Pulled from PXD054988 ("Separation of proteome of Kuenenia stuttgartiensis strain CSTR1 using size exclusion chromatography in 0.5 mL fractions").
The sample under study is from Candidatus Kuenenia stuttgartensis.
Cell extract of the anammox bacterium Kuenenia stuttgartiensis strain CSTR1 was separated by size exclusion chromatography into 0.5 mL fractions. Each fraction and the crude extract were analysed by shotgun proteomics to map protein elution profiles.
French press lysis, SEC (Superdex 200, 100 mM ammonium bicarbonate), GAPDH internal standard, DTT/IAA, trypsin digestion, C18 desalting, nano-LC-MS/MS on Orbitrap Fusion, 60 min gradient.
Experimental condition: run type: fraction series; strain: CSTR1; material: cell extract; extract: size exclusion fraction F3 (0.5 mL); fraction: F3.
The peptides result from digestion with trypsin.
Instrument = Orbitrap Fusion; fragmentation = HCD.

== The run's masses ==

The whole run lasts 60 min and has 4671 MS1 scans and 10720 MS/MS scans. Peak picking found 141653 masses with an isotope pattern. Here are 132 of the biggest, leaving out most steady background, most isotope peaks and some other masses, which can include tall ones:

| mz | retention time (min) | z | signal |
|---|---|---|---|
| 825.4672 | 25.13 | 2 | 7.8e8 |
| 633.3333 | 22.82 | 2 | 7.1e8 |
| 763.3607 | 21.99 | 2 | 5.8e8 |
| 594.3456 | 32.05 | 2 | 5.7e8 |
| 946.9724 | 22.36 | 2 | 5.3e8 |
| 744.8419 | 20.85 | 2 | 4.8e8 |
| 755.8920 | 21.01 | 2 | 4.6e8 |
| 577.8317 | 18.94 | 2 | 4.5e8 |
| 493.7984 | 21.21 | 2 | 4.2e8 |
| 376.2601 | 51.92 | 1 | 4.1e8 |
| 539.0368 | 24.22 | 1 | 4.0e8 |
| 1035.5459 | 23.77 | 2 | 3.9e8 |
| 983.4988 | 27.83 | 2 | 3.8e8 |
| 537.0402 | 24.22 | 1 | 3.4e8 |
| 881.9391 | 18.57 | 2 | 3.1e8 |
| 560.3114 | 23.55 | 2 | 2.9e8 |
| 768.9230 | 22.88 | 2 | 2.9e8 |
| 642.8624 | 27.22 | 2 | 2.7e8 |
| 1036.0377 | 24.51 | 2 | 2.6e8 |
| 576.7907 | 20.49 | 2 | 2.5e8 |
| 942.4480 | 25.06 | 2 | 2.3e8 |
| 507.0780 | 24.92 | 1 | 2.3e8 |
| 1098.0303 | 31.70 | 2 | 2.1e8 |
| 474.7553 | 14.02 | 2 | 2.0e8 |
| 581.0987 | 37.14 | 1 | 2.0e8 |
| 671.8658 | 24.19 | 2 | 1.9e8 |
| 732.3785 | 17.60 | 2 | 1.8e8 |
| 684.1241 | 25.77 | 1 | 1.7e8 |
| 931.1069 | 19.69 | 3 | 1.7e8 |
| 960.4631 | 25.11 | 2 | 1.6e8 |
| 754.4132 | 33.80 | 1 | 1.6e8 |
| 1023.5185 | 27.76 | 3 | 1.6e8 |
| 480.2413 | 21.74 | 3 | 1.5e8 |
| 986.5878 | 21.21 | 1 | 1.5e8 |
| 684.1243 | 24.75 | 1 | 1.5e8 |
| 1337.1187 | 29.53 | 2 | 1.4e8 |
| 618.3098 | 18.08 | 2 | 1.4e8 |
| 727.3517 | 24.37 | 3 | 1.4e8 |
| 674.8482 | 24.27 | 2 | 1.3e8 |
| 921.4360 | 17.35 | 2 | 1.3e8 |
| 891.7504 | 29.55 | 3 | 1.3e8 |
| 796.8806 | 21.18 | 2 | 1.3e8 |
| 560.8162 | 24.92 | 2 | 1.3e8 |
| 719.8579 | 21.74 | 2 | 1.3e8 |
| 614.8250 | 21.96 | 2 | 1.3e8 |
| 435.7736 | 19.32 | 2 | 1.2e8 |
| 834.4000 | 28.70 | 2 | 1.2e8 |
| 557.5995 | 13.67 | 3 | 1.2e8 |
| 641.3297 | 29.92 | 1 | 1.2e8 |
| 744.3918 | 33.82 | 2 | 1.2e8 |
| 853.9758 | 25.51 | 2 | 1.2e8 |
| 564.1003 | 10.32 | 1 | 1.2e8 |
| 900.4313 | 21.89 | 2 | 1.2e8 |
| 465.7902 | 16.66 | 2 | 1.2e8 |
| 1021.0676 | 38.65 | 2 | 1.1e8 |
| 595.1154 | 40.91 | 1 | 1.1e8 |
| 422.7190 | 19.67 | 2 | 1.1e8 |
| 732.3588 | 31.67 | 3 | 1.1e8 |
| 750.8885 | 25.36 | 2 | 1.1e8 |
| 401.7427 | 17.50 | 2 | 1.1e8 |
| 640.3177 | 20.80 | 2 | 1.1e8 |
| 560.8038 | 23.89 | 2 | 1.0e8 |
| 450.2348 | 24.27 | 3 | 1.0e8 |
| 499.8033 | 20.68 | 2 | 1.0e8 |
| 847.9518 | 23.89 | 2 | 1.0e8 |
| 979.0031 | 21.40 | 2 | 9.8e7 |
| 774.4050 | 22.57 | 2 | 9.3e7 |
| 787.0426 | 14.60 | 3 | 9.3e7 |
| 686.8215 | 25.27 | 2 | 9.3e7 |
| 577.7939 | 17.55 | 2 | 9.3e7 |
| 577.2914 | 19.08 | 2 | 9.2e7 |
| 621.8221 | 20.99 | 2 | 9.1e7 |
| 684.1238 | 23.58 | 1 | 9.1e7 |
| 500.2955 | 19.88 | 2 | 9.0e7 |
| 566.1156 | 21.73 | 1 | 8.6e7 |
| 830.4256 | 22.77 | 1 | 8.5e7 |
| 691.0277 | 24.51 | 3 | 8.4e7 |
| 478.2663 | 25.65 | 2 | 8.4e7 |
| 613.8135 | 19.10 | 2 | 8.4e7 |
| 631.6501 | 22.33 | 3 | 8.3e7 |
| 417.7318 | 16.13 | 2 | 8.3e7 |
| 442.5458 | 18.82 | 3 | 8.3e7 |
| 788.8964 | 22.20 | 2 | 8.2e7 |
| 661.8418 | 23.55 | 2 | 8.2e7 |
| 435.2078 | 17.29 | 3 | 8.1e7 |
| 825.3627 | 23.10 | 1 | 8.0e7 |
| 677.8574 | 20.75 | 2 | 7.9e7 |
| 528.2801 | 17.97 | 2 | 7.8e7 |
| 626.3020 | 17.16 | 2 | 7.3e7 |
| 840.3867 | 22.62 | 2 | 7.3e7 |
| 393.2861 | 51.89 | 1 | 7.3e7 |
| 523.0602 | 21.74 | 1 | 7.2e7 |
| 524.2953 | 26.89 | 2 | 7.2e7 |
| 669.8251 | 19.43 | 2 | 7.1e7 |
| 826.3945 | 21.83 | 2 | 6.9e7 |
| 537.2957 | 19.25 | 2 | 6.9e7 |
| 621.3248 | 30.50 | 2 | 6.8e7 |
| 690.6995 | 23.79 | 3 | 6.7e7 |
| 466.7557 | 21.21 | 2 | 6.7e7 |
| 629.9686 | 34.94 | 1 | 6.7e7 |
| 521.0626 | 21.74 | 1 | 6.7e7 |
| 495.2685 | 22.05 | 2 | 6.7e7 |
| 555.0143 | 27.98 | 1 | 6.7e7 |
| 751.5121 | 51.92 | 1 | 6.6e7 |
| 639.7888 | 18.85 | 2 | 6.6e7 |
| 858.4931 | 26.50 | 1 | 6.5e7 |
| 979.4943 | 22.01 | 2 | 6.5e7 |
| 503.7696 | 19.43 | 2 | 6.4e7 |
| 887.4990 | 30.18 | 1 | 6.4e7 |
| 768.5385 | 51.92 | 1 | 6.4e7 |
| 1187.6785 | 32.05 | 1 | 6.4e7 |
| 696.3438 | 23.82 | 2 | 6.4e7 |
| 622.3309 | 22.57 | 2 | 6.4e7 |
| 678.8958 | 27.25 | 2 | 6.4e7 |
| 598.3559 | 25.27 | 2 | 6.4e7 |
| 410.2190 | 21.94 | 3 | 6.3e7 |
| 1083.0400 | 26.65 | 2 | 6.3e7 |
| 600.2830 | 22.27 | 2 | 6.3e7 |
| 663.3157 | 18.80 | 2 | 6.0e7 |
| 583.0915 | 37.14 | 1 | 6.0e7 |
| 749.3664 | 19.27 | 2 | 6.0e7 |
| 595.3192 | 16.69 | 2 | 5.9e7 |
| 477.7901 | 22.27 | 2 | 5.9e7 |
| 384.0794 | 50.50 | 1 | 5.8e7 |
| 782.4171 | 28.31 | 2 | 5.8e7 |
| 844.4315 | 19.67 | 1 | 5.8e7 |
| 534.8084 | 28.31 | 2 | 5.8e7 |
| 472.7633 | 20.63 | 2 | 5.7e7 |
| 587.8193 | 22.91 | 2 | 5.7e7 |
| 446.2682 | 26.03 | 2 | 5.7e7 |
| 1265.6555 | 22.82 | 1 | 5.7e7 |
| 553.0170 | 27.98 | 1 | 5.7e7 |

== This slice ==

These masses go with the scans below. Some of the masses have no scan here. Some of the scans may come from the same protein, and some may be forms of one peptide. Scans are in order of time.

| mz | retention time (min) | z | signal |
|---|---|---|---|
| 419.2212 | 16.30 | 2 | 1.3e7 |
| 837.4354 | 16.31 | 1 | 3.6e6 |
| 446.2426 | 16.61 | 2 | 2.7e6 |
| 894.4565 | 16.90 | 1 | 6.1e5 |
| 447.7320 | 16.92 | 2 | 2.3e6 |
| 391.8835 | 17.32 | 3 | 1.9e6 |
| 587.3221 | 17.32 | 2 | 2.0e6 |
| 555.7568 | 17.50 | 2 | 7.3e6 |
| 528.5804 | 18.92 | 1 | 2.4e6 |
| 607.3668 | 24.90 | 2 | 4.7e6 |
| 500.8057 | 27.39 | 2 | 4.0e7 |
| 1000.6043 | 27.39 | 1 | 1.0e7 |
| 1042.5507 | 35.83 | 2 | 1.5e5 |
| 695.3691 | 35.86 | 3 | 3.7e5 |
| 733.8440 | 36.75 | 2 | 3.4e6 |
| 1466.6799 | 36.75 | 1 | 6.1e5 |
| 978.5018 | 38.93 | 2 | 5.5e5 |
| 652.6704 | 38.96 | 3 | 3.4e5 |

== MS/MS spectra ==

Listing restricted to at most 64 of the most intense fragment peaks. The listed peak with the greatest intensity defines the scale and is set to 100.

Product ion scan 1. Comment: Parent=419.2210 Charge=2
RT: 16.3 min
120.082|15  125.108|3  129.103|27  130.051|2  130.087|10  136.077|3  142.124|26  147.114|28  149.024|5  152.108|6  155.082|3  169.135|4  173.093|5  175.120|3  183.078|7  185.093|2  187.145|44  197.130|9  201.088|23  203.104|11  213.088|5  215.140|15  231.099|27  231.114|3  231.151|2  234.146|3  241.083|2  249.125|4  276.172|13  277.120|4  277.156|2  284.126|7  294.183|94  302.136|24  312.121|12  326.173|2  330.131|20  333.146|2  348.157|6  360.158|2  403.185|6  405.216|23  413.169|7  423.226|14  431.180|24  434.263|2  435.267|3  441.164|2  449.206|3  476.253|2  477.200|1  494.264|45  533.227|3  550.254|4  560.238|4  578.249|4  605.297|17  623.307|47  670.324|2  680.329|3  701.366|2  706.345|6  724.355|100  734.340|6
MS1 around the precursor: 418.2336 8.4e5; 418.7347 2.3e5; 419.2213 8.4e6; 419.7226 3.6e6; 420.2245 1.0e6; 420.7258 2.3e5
Proposed sequence: ITEAEFK (0.98)
From: Formate dehydrogenase, cytochrome b556 (FDO) subunit-like protein (fdoI, A0A2C9CK90, Kuenenia stuttgartiensis)
Identified fragments:
120.08 imm(F)
129.10 y(1)-H2O
130.09 y(1)-NH3
147.11 y(1)
173.09 internal-EA-CO
183.08 internal-EA-H2O
187.15 a(2)
197.13 b(2)-H2O
201.09 internal-EA
203.10 internal-TE-CO
213.09 internal-TE-H2O
215.14 b(2)
231.10 internal-TE
249.13 internal-EF-CO
276.17 y(2)-H2O
277.12 internal-EF
277.16 y(2)-NH3
284.13 internal-TEA-H2O
294.18 y(2)
302.14 internal-TEA
312.12 internal-EAE-H2O
326.17 b(3)-H2O
330.13 internal-EAE
348.16 internal-AEF
405.22 y(3)-H2O
423.23 y(3)
431.18 internal-TEAE
476.25 y(4)-H2O
477.20 internal-EAEF
494.26 y(4)
605.30 y(5)-H2O
623.31 y(5)
706.35 y(6)-H2O
724.36 y(6)

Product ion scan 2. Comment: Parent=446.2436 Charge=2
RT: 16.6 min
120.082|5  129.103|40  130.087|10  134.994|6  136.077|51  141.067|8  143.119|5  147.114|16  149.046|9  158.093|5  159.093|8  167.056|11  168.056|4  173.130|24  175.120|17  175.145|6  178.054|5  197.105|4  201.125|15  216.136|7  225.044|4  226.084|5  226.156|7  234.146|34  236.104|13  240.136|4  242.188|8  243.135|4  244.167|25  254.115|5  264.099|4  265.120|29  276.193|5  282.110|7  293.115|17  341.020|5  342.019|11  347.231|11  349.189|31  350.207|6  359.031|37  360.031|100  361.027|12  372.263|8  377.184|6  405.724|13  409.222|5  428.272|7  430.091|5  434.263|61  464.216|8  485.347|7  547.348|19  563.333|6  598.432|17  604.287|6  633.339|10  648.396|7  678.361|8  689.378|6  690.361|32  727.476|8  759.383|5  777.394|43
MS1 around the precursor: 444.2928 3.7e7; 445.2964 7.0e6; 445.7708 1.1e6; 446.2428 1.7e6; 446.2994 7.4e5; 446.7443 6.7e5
Proposed sequence: GRDFQLR (0.80)
From: Uncharacterized protein (KsCSTR_12350, Q1PY78, Kuenenia stuttgartiensis), if the peptide is right
Identified fragments:
120.08 imm(F)
158.09 y(1)-NH3
175.12 y(1)
197.11 b(2)-NH3
409.22 y(6)-NH3++
563.33 y(4)
604.29 b(5)
678.36 y(5)

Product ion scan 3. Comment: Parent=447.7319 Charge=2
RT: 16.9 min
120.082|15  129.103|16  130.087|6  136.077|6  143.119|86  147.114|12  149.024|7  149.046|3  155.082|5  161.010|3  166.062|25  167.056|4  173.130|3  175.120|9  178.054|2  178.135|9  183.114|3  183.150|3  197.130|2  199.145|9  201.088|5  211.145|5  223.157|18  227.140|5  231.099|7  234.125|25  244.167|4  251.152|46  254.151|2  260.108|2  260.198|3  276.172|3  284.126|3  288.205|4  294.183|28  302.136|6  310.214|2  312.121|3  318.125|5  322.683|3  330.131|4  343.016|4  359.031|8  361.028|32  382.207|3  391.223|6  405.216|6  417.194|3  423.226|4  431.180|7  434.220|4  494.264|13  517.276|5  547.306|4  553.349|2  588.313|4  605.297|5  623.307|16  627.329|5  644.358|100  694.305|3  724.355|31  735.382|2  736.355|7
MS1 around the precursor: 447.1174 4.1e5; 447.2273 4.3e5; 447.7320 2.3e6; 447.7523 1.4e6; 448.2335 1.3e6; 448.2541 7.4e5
Against scan 1, the neutral mass is about 57.02 Da heavier. Shared peaks include scan 1's y(1), y(2), y(3), y(4), y(5) and y(6).
Proposed sequence: [Carbamidomethyl]-ITEAEFK (0.90)
From: Formate dehydrogenase, cytochrome b556 (FDO) subunit-like protein (fdoI, A0A2C9CK90, Kuenenia stuttgartiensis)
Identified fragments:
120.08 imm(F)
129.10 y(1)-H2O
130.09 y(1)-NH3
143.12 a(1)
147.11 y(1)
244.17 a(2)
254.15 b(2)-H2O
276.17 y(2)-H2O
284.13 internal-TEA-H2O
294.18 y(2)
302.14 internal-TEA
312.12 internal-EAE-H2O
330.13 internal-EAE
405.22 y(3)-H2O
423.23 y(3)
431.18 internal-TEAE
494.26 y(4)
605.30 y(5)-H2O
623.31 y(5)
724.36 y(6)

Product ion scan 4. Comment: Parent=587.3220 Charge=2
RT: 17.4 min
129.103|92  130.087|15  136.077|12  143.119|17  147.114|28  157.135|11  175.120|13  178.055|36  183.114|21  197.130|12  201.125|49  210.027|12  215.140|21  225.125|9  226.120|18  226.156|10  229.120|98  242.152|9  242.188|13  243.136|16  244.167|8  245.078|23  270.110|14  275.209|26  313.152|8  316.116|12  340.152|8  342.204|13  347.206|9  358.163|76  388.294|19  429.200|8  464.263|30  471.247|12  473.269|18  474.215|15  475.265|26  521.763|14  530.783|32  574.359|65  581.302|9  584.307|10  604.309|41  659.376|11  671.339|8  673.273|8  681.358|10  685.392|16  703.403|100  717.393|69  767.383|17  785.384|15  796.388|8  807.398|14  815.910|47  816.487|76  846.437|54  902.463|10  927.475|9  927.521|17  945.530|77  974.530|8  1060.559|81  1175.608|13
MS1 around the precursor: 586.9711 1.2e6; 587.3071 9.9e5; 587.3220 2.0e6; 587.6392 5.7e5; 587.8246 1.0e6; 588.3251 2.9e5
Proposed sequence: LDELEGEIKK (0.99)
From: Uncharacterized protein (KsCSTR_12350, Q1PY78, Kuenenia stuttgartiensis)
Identified fragments:
129.10 y(1)-H2O
130.09 y(1)-NH3
147.11 y(1)
201.13 a(2)
215.14 internal-EL-CO
225.13 internal-EL-H2O
229.12 b(2)
242.19 internal-IK
243.14 internal-EL
245.08 internal-DE
275.21 y(2)
316.12 internal-EGE
340.15 b(3)-H2O
358.16 b(3)
388.29 y(3)
429.20 internal-ELEG
464.26 y(8)-H2O++
471.25 b(4)
473.27 y(8)++
530.78 y(9)++
574.36 y(5)
685.39 y(6)-H2O
703.40 y(6)
816.49 y(7)
927.52 y(8)-H2O
945.53 y(8)
1060.56 y(9)
Looks chimeric with: KPGDSVSNKELEQATR (3+), giving y(1) 175.12, b(2) 226.16, y(3) 347.21, y(4) 475.27, b(6) 584.31, y(5) 604.31, b(7) 671.34, y(6) 717.39, b(8) 785.38, y(7) 846.44, y(8) 974.53, y(10) 1175.61

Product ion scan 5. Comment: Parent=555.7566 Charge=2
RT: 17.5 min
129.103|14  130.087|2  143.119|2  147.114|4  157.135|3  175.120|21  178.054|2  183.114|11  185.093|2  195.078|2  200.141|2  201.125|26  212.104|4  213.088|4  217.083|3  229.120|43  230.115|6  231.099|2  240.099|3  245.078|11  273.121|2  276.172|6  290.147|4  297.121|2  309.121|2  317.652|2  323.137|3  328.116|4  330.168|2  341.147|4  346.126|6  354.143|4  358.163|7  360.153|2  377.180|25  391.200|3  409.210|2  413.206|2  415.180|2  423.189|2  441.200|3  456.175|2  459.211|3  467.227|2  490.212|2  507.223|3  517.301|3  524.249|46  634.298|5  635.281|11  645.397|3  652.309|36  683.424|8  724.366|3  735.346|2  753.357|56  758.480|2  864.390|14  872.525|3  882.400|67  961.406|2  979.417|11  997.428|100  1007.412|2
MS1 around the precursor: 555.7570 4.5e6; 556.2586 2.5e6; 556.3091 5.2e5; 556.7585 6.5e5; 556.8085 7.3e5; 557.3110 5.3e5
Proposed sequence: IDETQFSDR (0.99)
From: Uncharacterized protein (KsCSTR_12350, Q1PY78, Kuenenia stuttgartiensis)
Identified fragments:
175.12 y(1)
201.13 a(2)
212.10 internal-TQ-H2O
213.09 internal-ET-H2O
217.08 internal-DE-CO
229.12 b(2)
230.12 internal-TQ
231.10 internal-ET
245.08 internal-DE
273.12 y(2)-NH3
290.15 y(2)
317.65 y(5)-H2O++
328.12 internal-DET-H2O
330.17 a(3)
346.13 internal-DET
358.16 b(3)
360.15 y(3)-NH3
377.18 y(3)
441.20 b(4)-H2O
459.21 b(4)
490.21 y(8)-H2O++
507.22 y(4)-NH3
524.25 y(4)
634.30 y(5)-H2O
635.28 y(5)-NH3
652.31 y(5)
735.35 y(6)-H2O
753.36 y(6)
864.39 y(7)-H2O
882.40 y(7)
979.42 y(8)-H2O
997.43 y(8)

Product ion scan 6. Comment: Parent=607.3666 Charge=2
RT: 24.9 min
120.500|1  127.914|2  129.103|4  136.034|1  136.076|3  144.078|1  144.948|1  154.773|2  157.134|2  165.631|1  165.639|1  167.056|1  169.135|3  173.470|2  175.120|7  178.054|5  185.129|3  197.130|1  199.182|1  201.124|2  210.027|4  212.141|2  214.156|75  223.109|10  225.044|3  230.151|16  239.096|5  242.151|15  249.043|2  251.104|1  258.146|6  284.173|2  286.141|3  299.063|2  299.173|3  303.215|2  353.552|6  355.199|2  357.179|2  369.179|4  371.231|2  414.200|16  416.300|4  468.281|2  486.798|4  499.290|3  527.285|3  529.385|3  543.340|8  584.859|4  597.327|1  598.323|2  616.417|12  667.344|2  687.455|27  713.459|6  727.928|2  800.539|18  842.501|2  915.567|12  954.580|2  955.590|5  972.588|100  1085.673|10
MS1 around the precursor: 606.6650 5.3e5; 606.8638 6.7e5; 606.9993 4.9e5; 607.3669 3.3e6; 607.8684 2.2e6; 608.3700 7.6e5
Proposed sequence: [Carbamidomethyl]-ALGDIASIIKR (0.80)
From: ATP synthase subunit alpha (atpA, Q1Q3H2, Kuenenia stuttgartiensis), if the peptide is right
Identified fragments:
157.13 internal-IA-CO
175.12 y(1)
185.13 internal-IA
201.12 internal-SI
214.16 a(2)
242.15 b(2)
286.14 internal-LGD
299.17 b(3)
303.22 y(2)
357.18 internal-GDIA
414.20 b(4)
416.30 y(3)
486.80 y(9)++
499.29 a(5)
527.29 b(5)
529.39 y(4)
543.34 y(10)++
598.32 b(6)
616.42 y(5)
667.34 b(7)-H2O
687.46 y(6)
800.54 y(7)
915.57 y(8)
954.58 y(9)-H2O
972.59 y(9)
1085.67 y(10)

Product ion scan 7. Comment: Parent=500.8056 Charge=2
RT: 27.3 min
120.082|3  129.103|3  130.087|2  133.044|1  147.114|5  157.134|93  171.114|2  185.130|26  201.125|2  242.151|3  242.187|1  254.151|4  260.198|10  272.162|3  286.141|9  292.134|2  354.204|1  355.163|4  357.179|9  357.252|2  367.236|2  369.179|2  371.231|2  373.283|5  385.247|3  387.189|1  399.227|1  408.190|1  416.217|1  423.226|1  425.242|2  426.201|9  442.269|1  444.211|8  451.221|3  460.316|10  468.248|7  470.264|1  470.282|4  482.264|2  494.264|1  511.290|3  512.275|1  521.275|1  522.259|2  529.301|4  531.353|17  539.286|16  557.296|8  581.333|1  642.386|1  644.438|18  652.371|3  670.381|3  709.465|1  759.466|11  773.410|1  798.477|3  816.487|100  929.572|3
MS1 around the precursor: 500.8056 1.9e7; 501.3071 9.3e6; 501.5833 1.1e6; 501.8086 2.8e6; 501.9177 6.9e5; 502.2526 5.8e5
Proposed sequence: ALGDIASIIK (0.99)
From: ATP synthase subunit alpha (atpA, Q1Q3H2, Kuenenia stuttgartiensis)
Identified fragments:
129.10 y(1)-H2O
130.09 y(1)-NH3
147.11 y(1)
157.13 a(2)
171.11 internal-LG
185.13 b(2)
201.13 internal-SI
242.15 b(3)
242.19 y(2)-H2O
254.15 internal-IAS-H2O
260.20 y(2)
272.16 internal-IAS
286.14 internal-LGD
357.18 b(4)
371.23 y(7)-H2O++
373.28 y(3)
385.25 internal-IASI
387.19 internal-DIAS
399.23 internal-LGDI
442.27 a(5)
460.32 y(4)
470.26 b(5)
531.35 y(5)
644.44 y(6)
759.47 y(7)
798.48 y(8)-H2O
816.49 y(8)
929.57 y(9)

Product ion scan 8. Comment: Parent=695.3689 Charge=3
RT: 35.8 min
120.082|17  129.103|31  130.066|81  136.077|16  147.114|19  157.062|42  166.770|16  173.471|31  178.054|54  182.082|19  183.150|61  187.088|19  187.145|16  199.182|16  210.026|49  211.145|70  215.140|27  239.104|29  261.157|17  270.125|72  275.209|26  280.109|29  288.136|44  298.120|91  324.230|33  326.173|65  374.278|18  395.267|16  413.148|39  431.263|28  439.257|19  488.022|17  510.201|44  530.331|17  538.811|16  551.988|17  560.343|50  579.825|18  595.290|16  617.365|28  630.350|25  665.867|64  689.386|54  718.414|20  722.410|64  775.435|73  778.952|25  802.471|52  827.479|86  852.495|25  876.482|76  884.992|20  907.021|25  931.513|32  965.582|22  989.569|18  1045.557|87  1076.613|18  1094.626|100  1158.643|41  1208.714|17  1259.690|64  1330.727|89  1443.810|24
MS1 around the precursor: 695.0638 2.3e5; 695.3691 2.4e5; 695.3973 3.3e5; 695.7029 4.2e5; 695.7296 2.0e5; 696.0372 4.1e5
Proposed sequence: EWDPLIATLNELEGEVKK (0.99)
From: Uncharacterized protein (KsCSTR_12350, Q1PY78, Kuenenia stuttgartiensis)
Identified fragments:
129.10 y(1)-H2O
147.11 y(1)
183.15 internal-PL-CO
187.15 internal-TL-CO
211.15 internal-PL
215.14 internal-TL
275.21 y(2)
288.14 a(2)
298.12 b(2)-H2O
324.23 internal-PLI
326.17 internal-DPL
374.28 y(3)
395.27 internal-PLIA
413.15 b(3)-H2O
439.26 internal-DPLI
510.20 b(4)-H2O
551.99 y(15)+++
560.34 y(5)
579.83 y(10)++
630.35 y(11)++
665.87 y(12)++
689.39 y(6)
722.41 y(13)++
778.95 y(14)++
802.47 y(7)
827.48 y(15)++
876.48 y(16)-NH3++
884.99 y(16)++
931.51 y(8)
1045.56 y(9)
1158.64 y(10)
1259.69 y(11)
1330.73 y(12)
1443.81 y(13)
Looks chimeric with: IGTPVRDLLEITGTSVGLNK (3+), giving y(2) 261.16, y(4) 431.26, y(5) 530.33, y(6) 617.37, y(7) 718.41, y(8) 775.44, b(8) 852.50, b(9) 965.58, y(10) 989.57, b(10) 1094.63

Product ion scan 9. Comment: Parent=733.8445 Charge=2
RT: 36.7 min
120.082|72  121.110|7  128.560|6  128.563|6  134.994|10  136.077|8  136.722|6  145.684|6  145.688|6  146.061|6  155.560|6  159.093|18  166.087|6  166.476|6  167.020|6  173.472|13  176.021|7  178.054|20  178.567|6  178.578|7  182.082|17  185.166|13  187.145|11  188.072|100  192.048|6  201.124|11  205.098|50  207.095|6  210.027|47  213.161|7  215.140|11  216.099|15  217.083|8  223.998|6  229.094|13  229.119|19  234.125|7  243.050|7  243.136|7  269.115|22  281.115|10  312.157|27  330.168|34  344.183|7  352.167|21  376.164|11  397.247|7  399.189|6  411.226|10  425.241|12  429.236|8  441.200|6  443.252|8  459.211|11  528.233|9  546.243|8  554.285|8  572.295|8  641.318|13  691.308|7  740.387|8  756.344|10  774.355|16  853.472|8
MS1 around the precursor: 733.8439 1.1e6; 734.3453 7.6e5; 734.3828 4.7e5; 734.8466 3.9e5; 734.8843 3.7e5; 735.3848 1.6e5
Proposed sequence: LDTLESDINNFW (0.99)
From: Uncharacterized protein (KsCSTR_12350, Q1PY78, Kuenenia stuttgartiensis)
Identified fragments:
120.08 imm(F)
159.09 imm(W)
201.12 a(2)
205.10 y(1)
229.12 b(2)
312.16 b(3)-H2O
330.17 b(3)
344.18 internal-TLE
352.17 y(2)
376.16 internal-NNF
425.24 b(4)-H2O
443.25 b(4)
459.21 internal-DTLE
554.29 b(5)-H2O
572.30 b(5)
641.32 b(6)-H2O
756.34 b(7)-H2O
774.36 b(7)

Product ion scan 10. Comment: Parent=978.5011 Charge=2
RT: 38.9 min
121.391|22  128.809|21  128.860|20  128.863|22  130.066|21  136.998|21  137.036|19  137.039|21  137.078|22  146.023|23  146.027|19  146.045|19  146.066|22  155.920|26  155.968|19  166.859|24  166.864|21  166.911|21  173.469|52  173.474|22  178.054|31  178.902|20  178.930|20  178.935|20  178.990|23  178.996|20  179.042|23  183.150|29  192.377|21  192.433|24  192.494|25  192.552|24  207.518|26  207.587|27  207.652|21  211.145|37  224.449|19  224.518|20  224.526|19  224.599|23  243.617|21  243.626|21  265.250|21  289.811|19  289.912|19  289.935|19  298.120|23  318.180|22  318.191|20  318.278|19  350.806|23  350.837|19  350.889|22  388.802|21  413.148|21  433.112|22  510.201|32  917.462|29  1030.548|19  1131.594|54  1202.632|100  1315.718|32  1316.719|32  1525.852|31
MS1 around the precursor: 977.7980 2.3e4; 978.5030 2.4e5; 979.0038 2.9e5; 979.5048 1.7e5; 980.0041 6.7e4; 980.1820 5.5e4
Relative to scan 8, this peptide measures about 128.10 Da lighter. Shifted by that mass: that scan's y(9) to 917.46 (y(8) here), y(10) to 1030.55 (y(9) here), y(11) to 1131.59 (y(10) here), y(12) to 1202.63 (y(11) here), y(13) to 1315.72 (y(12) here).
Proposed sequence: EWDPLIATLNELEGEVK (0.90)
From: Uncharacterized protein (KsCSTR_12350, Q1PY78, Kuenenia stuttgartiensis)
Identified fragments:
298.12 b(2)-H2O
413.15 b(3)-H2O
510.20 b(4)-H2O
917.46 y(8)
1030.55 y(9)
1131.59 y(10)
1202.63 y(11)
1315.72 y(12)
1316.72 y(12) M+1
1525.85 y(14)

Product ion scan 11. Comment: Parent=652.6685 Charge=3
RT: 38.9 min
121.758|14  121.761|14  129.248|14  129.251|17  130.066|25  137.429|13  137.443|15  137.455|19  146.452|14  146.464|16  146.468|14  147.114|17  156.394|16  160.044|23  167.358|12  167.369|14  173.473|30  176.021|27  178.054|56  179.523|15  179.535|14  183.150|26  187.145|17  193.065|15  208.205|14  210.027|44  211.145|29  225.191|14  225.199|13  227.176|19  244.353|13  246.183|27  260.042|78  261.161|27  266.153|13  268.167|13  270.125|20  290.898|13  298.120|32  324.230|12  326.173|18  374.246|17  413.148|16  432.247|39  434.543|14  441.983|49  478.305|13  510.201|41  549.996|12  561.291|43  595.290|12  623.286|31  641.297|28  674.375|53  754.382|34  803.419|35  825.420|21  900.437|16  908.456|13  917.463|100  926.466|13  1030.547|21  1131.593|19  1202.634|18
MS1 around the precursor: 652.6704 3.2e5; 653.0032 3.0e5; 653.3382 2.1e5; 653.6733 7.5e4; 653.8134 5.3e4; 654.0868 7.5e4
Same neutral mass as scan 10, at another charge and at about the same time. The peaks in common include scan 10's y(8), y(9), y(10) and y(11).
Proposed sequence: EWDPLIATLNELEGEVK (0.99)
From: Uncharacterized protein (KsCSTR_12350, Q1PY78, Kuenenia stuttgartiensis)
Identified fragments:
147.11 y(1)
183.15 internal-PL-CO
211.15 internal-PL
227.18 internal-LI
246.18 y(2)
298.12 b(2)-H2O
324.23 internal-PLI
326.17 internal-DPL
413.15 b(3)-H2O
432.25 y(4)
510.20 b(4)-H2O
561.29 y(5)
623.29 b(5)-H2O
641.30 b(5)
674.38 y(6)
754.38 b(6)
803.42 y(7)
825.42 b(7)
900.44 y(8)-NH3
908.46 b(8)-H2O
917.46 y(8)
926.47 b(8)
1030.55 y(9)
1131.59 y(10)
1202.63 y(11)

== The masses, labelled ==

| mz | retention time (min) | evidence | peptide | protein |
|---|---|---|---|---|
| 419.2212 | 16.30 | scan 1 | ITEAEFK | fdoI |
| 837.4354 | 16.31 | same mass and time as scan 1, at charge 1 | ITEAEFK | fdoI |
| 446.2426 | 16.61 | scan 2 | GRDFQLR (uncertain) | Uncharacterized protein (Q1PY78), if the peptide is right |
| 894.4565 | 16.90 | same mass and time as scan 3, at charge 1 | [Carbamidomethyl]-ITEAEFK | fdoI |
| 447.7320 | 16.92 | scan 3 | [Carbamidomethyl]-ITEAEFK | fdoI |
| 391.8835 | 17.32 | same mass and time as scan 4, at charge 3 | LDELEGEIKK | Uncharacterized protein (Q1PY78) |
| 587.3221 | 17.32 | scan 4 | LDELEGEIKK | Uncharacterized protein (Q1PY78) |
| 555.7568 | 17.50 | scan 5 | IDETQFSDR | Uncharacterized protein (Q1PY78) |
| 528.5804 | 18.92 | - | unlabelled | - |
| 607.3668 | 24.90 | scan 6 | [Carbamidomethyl]-ALGDIASIIKR (uncertain) | atpA, if the peptide is right |
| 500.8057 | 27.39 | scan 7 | ALGDIASIIK | atpA |
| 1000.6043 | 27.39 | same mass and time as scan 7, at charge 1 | ALGDIASIIK | atpA |
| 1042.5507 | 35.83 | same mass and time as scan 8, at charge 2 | EWDPLIATLNELEGEVKK | Uncharacterized protein (Q1PY78) |
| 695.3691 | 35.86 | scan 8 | EWDPLIATLNELEGEVKK | Uncharacterized protein (Q1PY78) |
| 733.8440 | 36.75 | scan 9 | LDTLESDINNFW | Uncharacterized protein (Q1PY78) |
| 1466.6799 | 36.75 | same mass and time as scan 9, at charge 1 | LDTLESDINNFW | Uncharacterized protein (Q1PY78) |
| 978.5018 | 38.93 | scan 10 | EWDPLIATLNELEGEVK | Uncharacterized protein (Q1PY78) |
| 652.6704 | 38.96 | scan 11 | EWDPLIATLNELEGEVK | Uncharacterized protein (Q1PY78) |

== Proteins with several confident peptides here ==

- Scans 4, 5, 8, 9, 10 and 11: 5 peptides of Uncharacterized protein (KsCSTR_12350, Q1PY78, Kuenenia stuttgartiensis). These scans cover residues 110-119, 127-135, 183-200 and 273-284 of its 284 residues. Scan 2 may belong here too.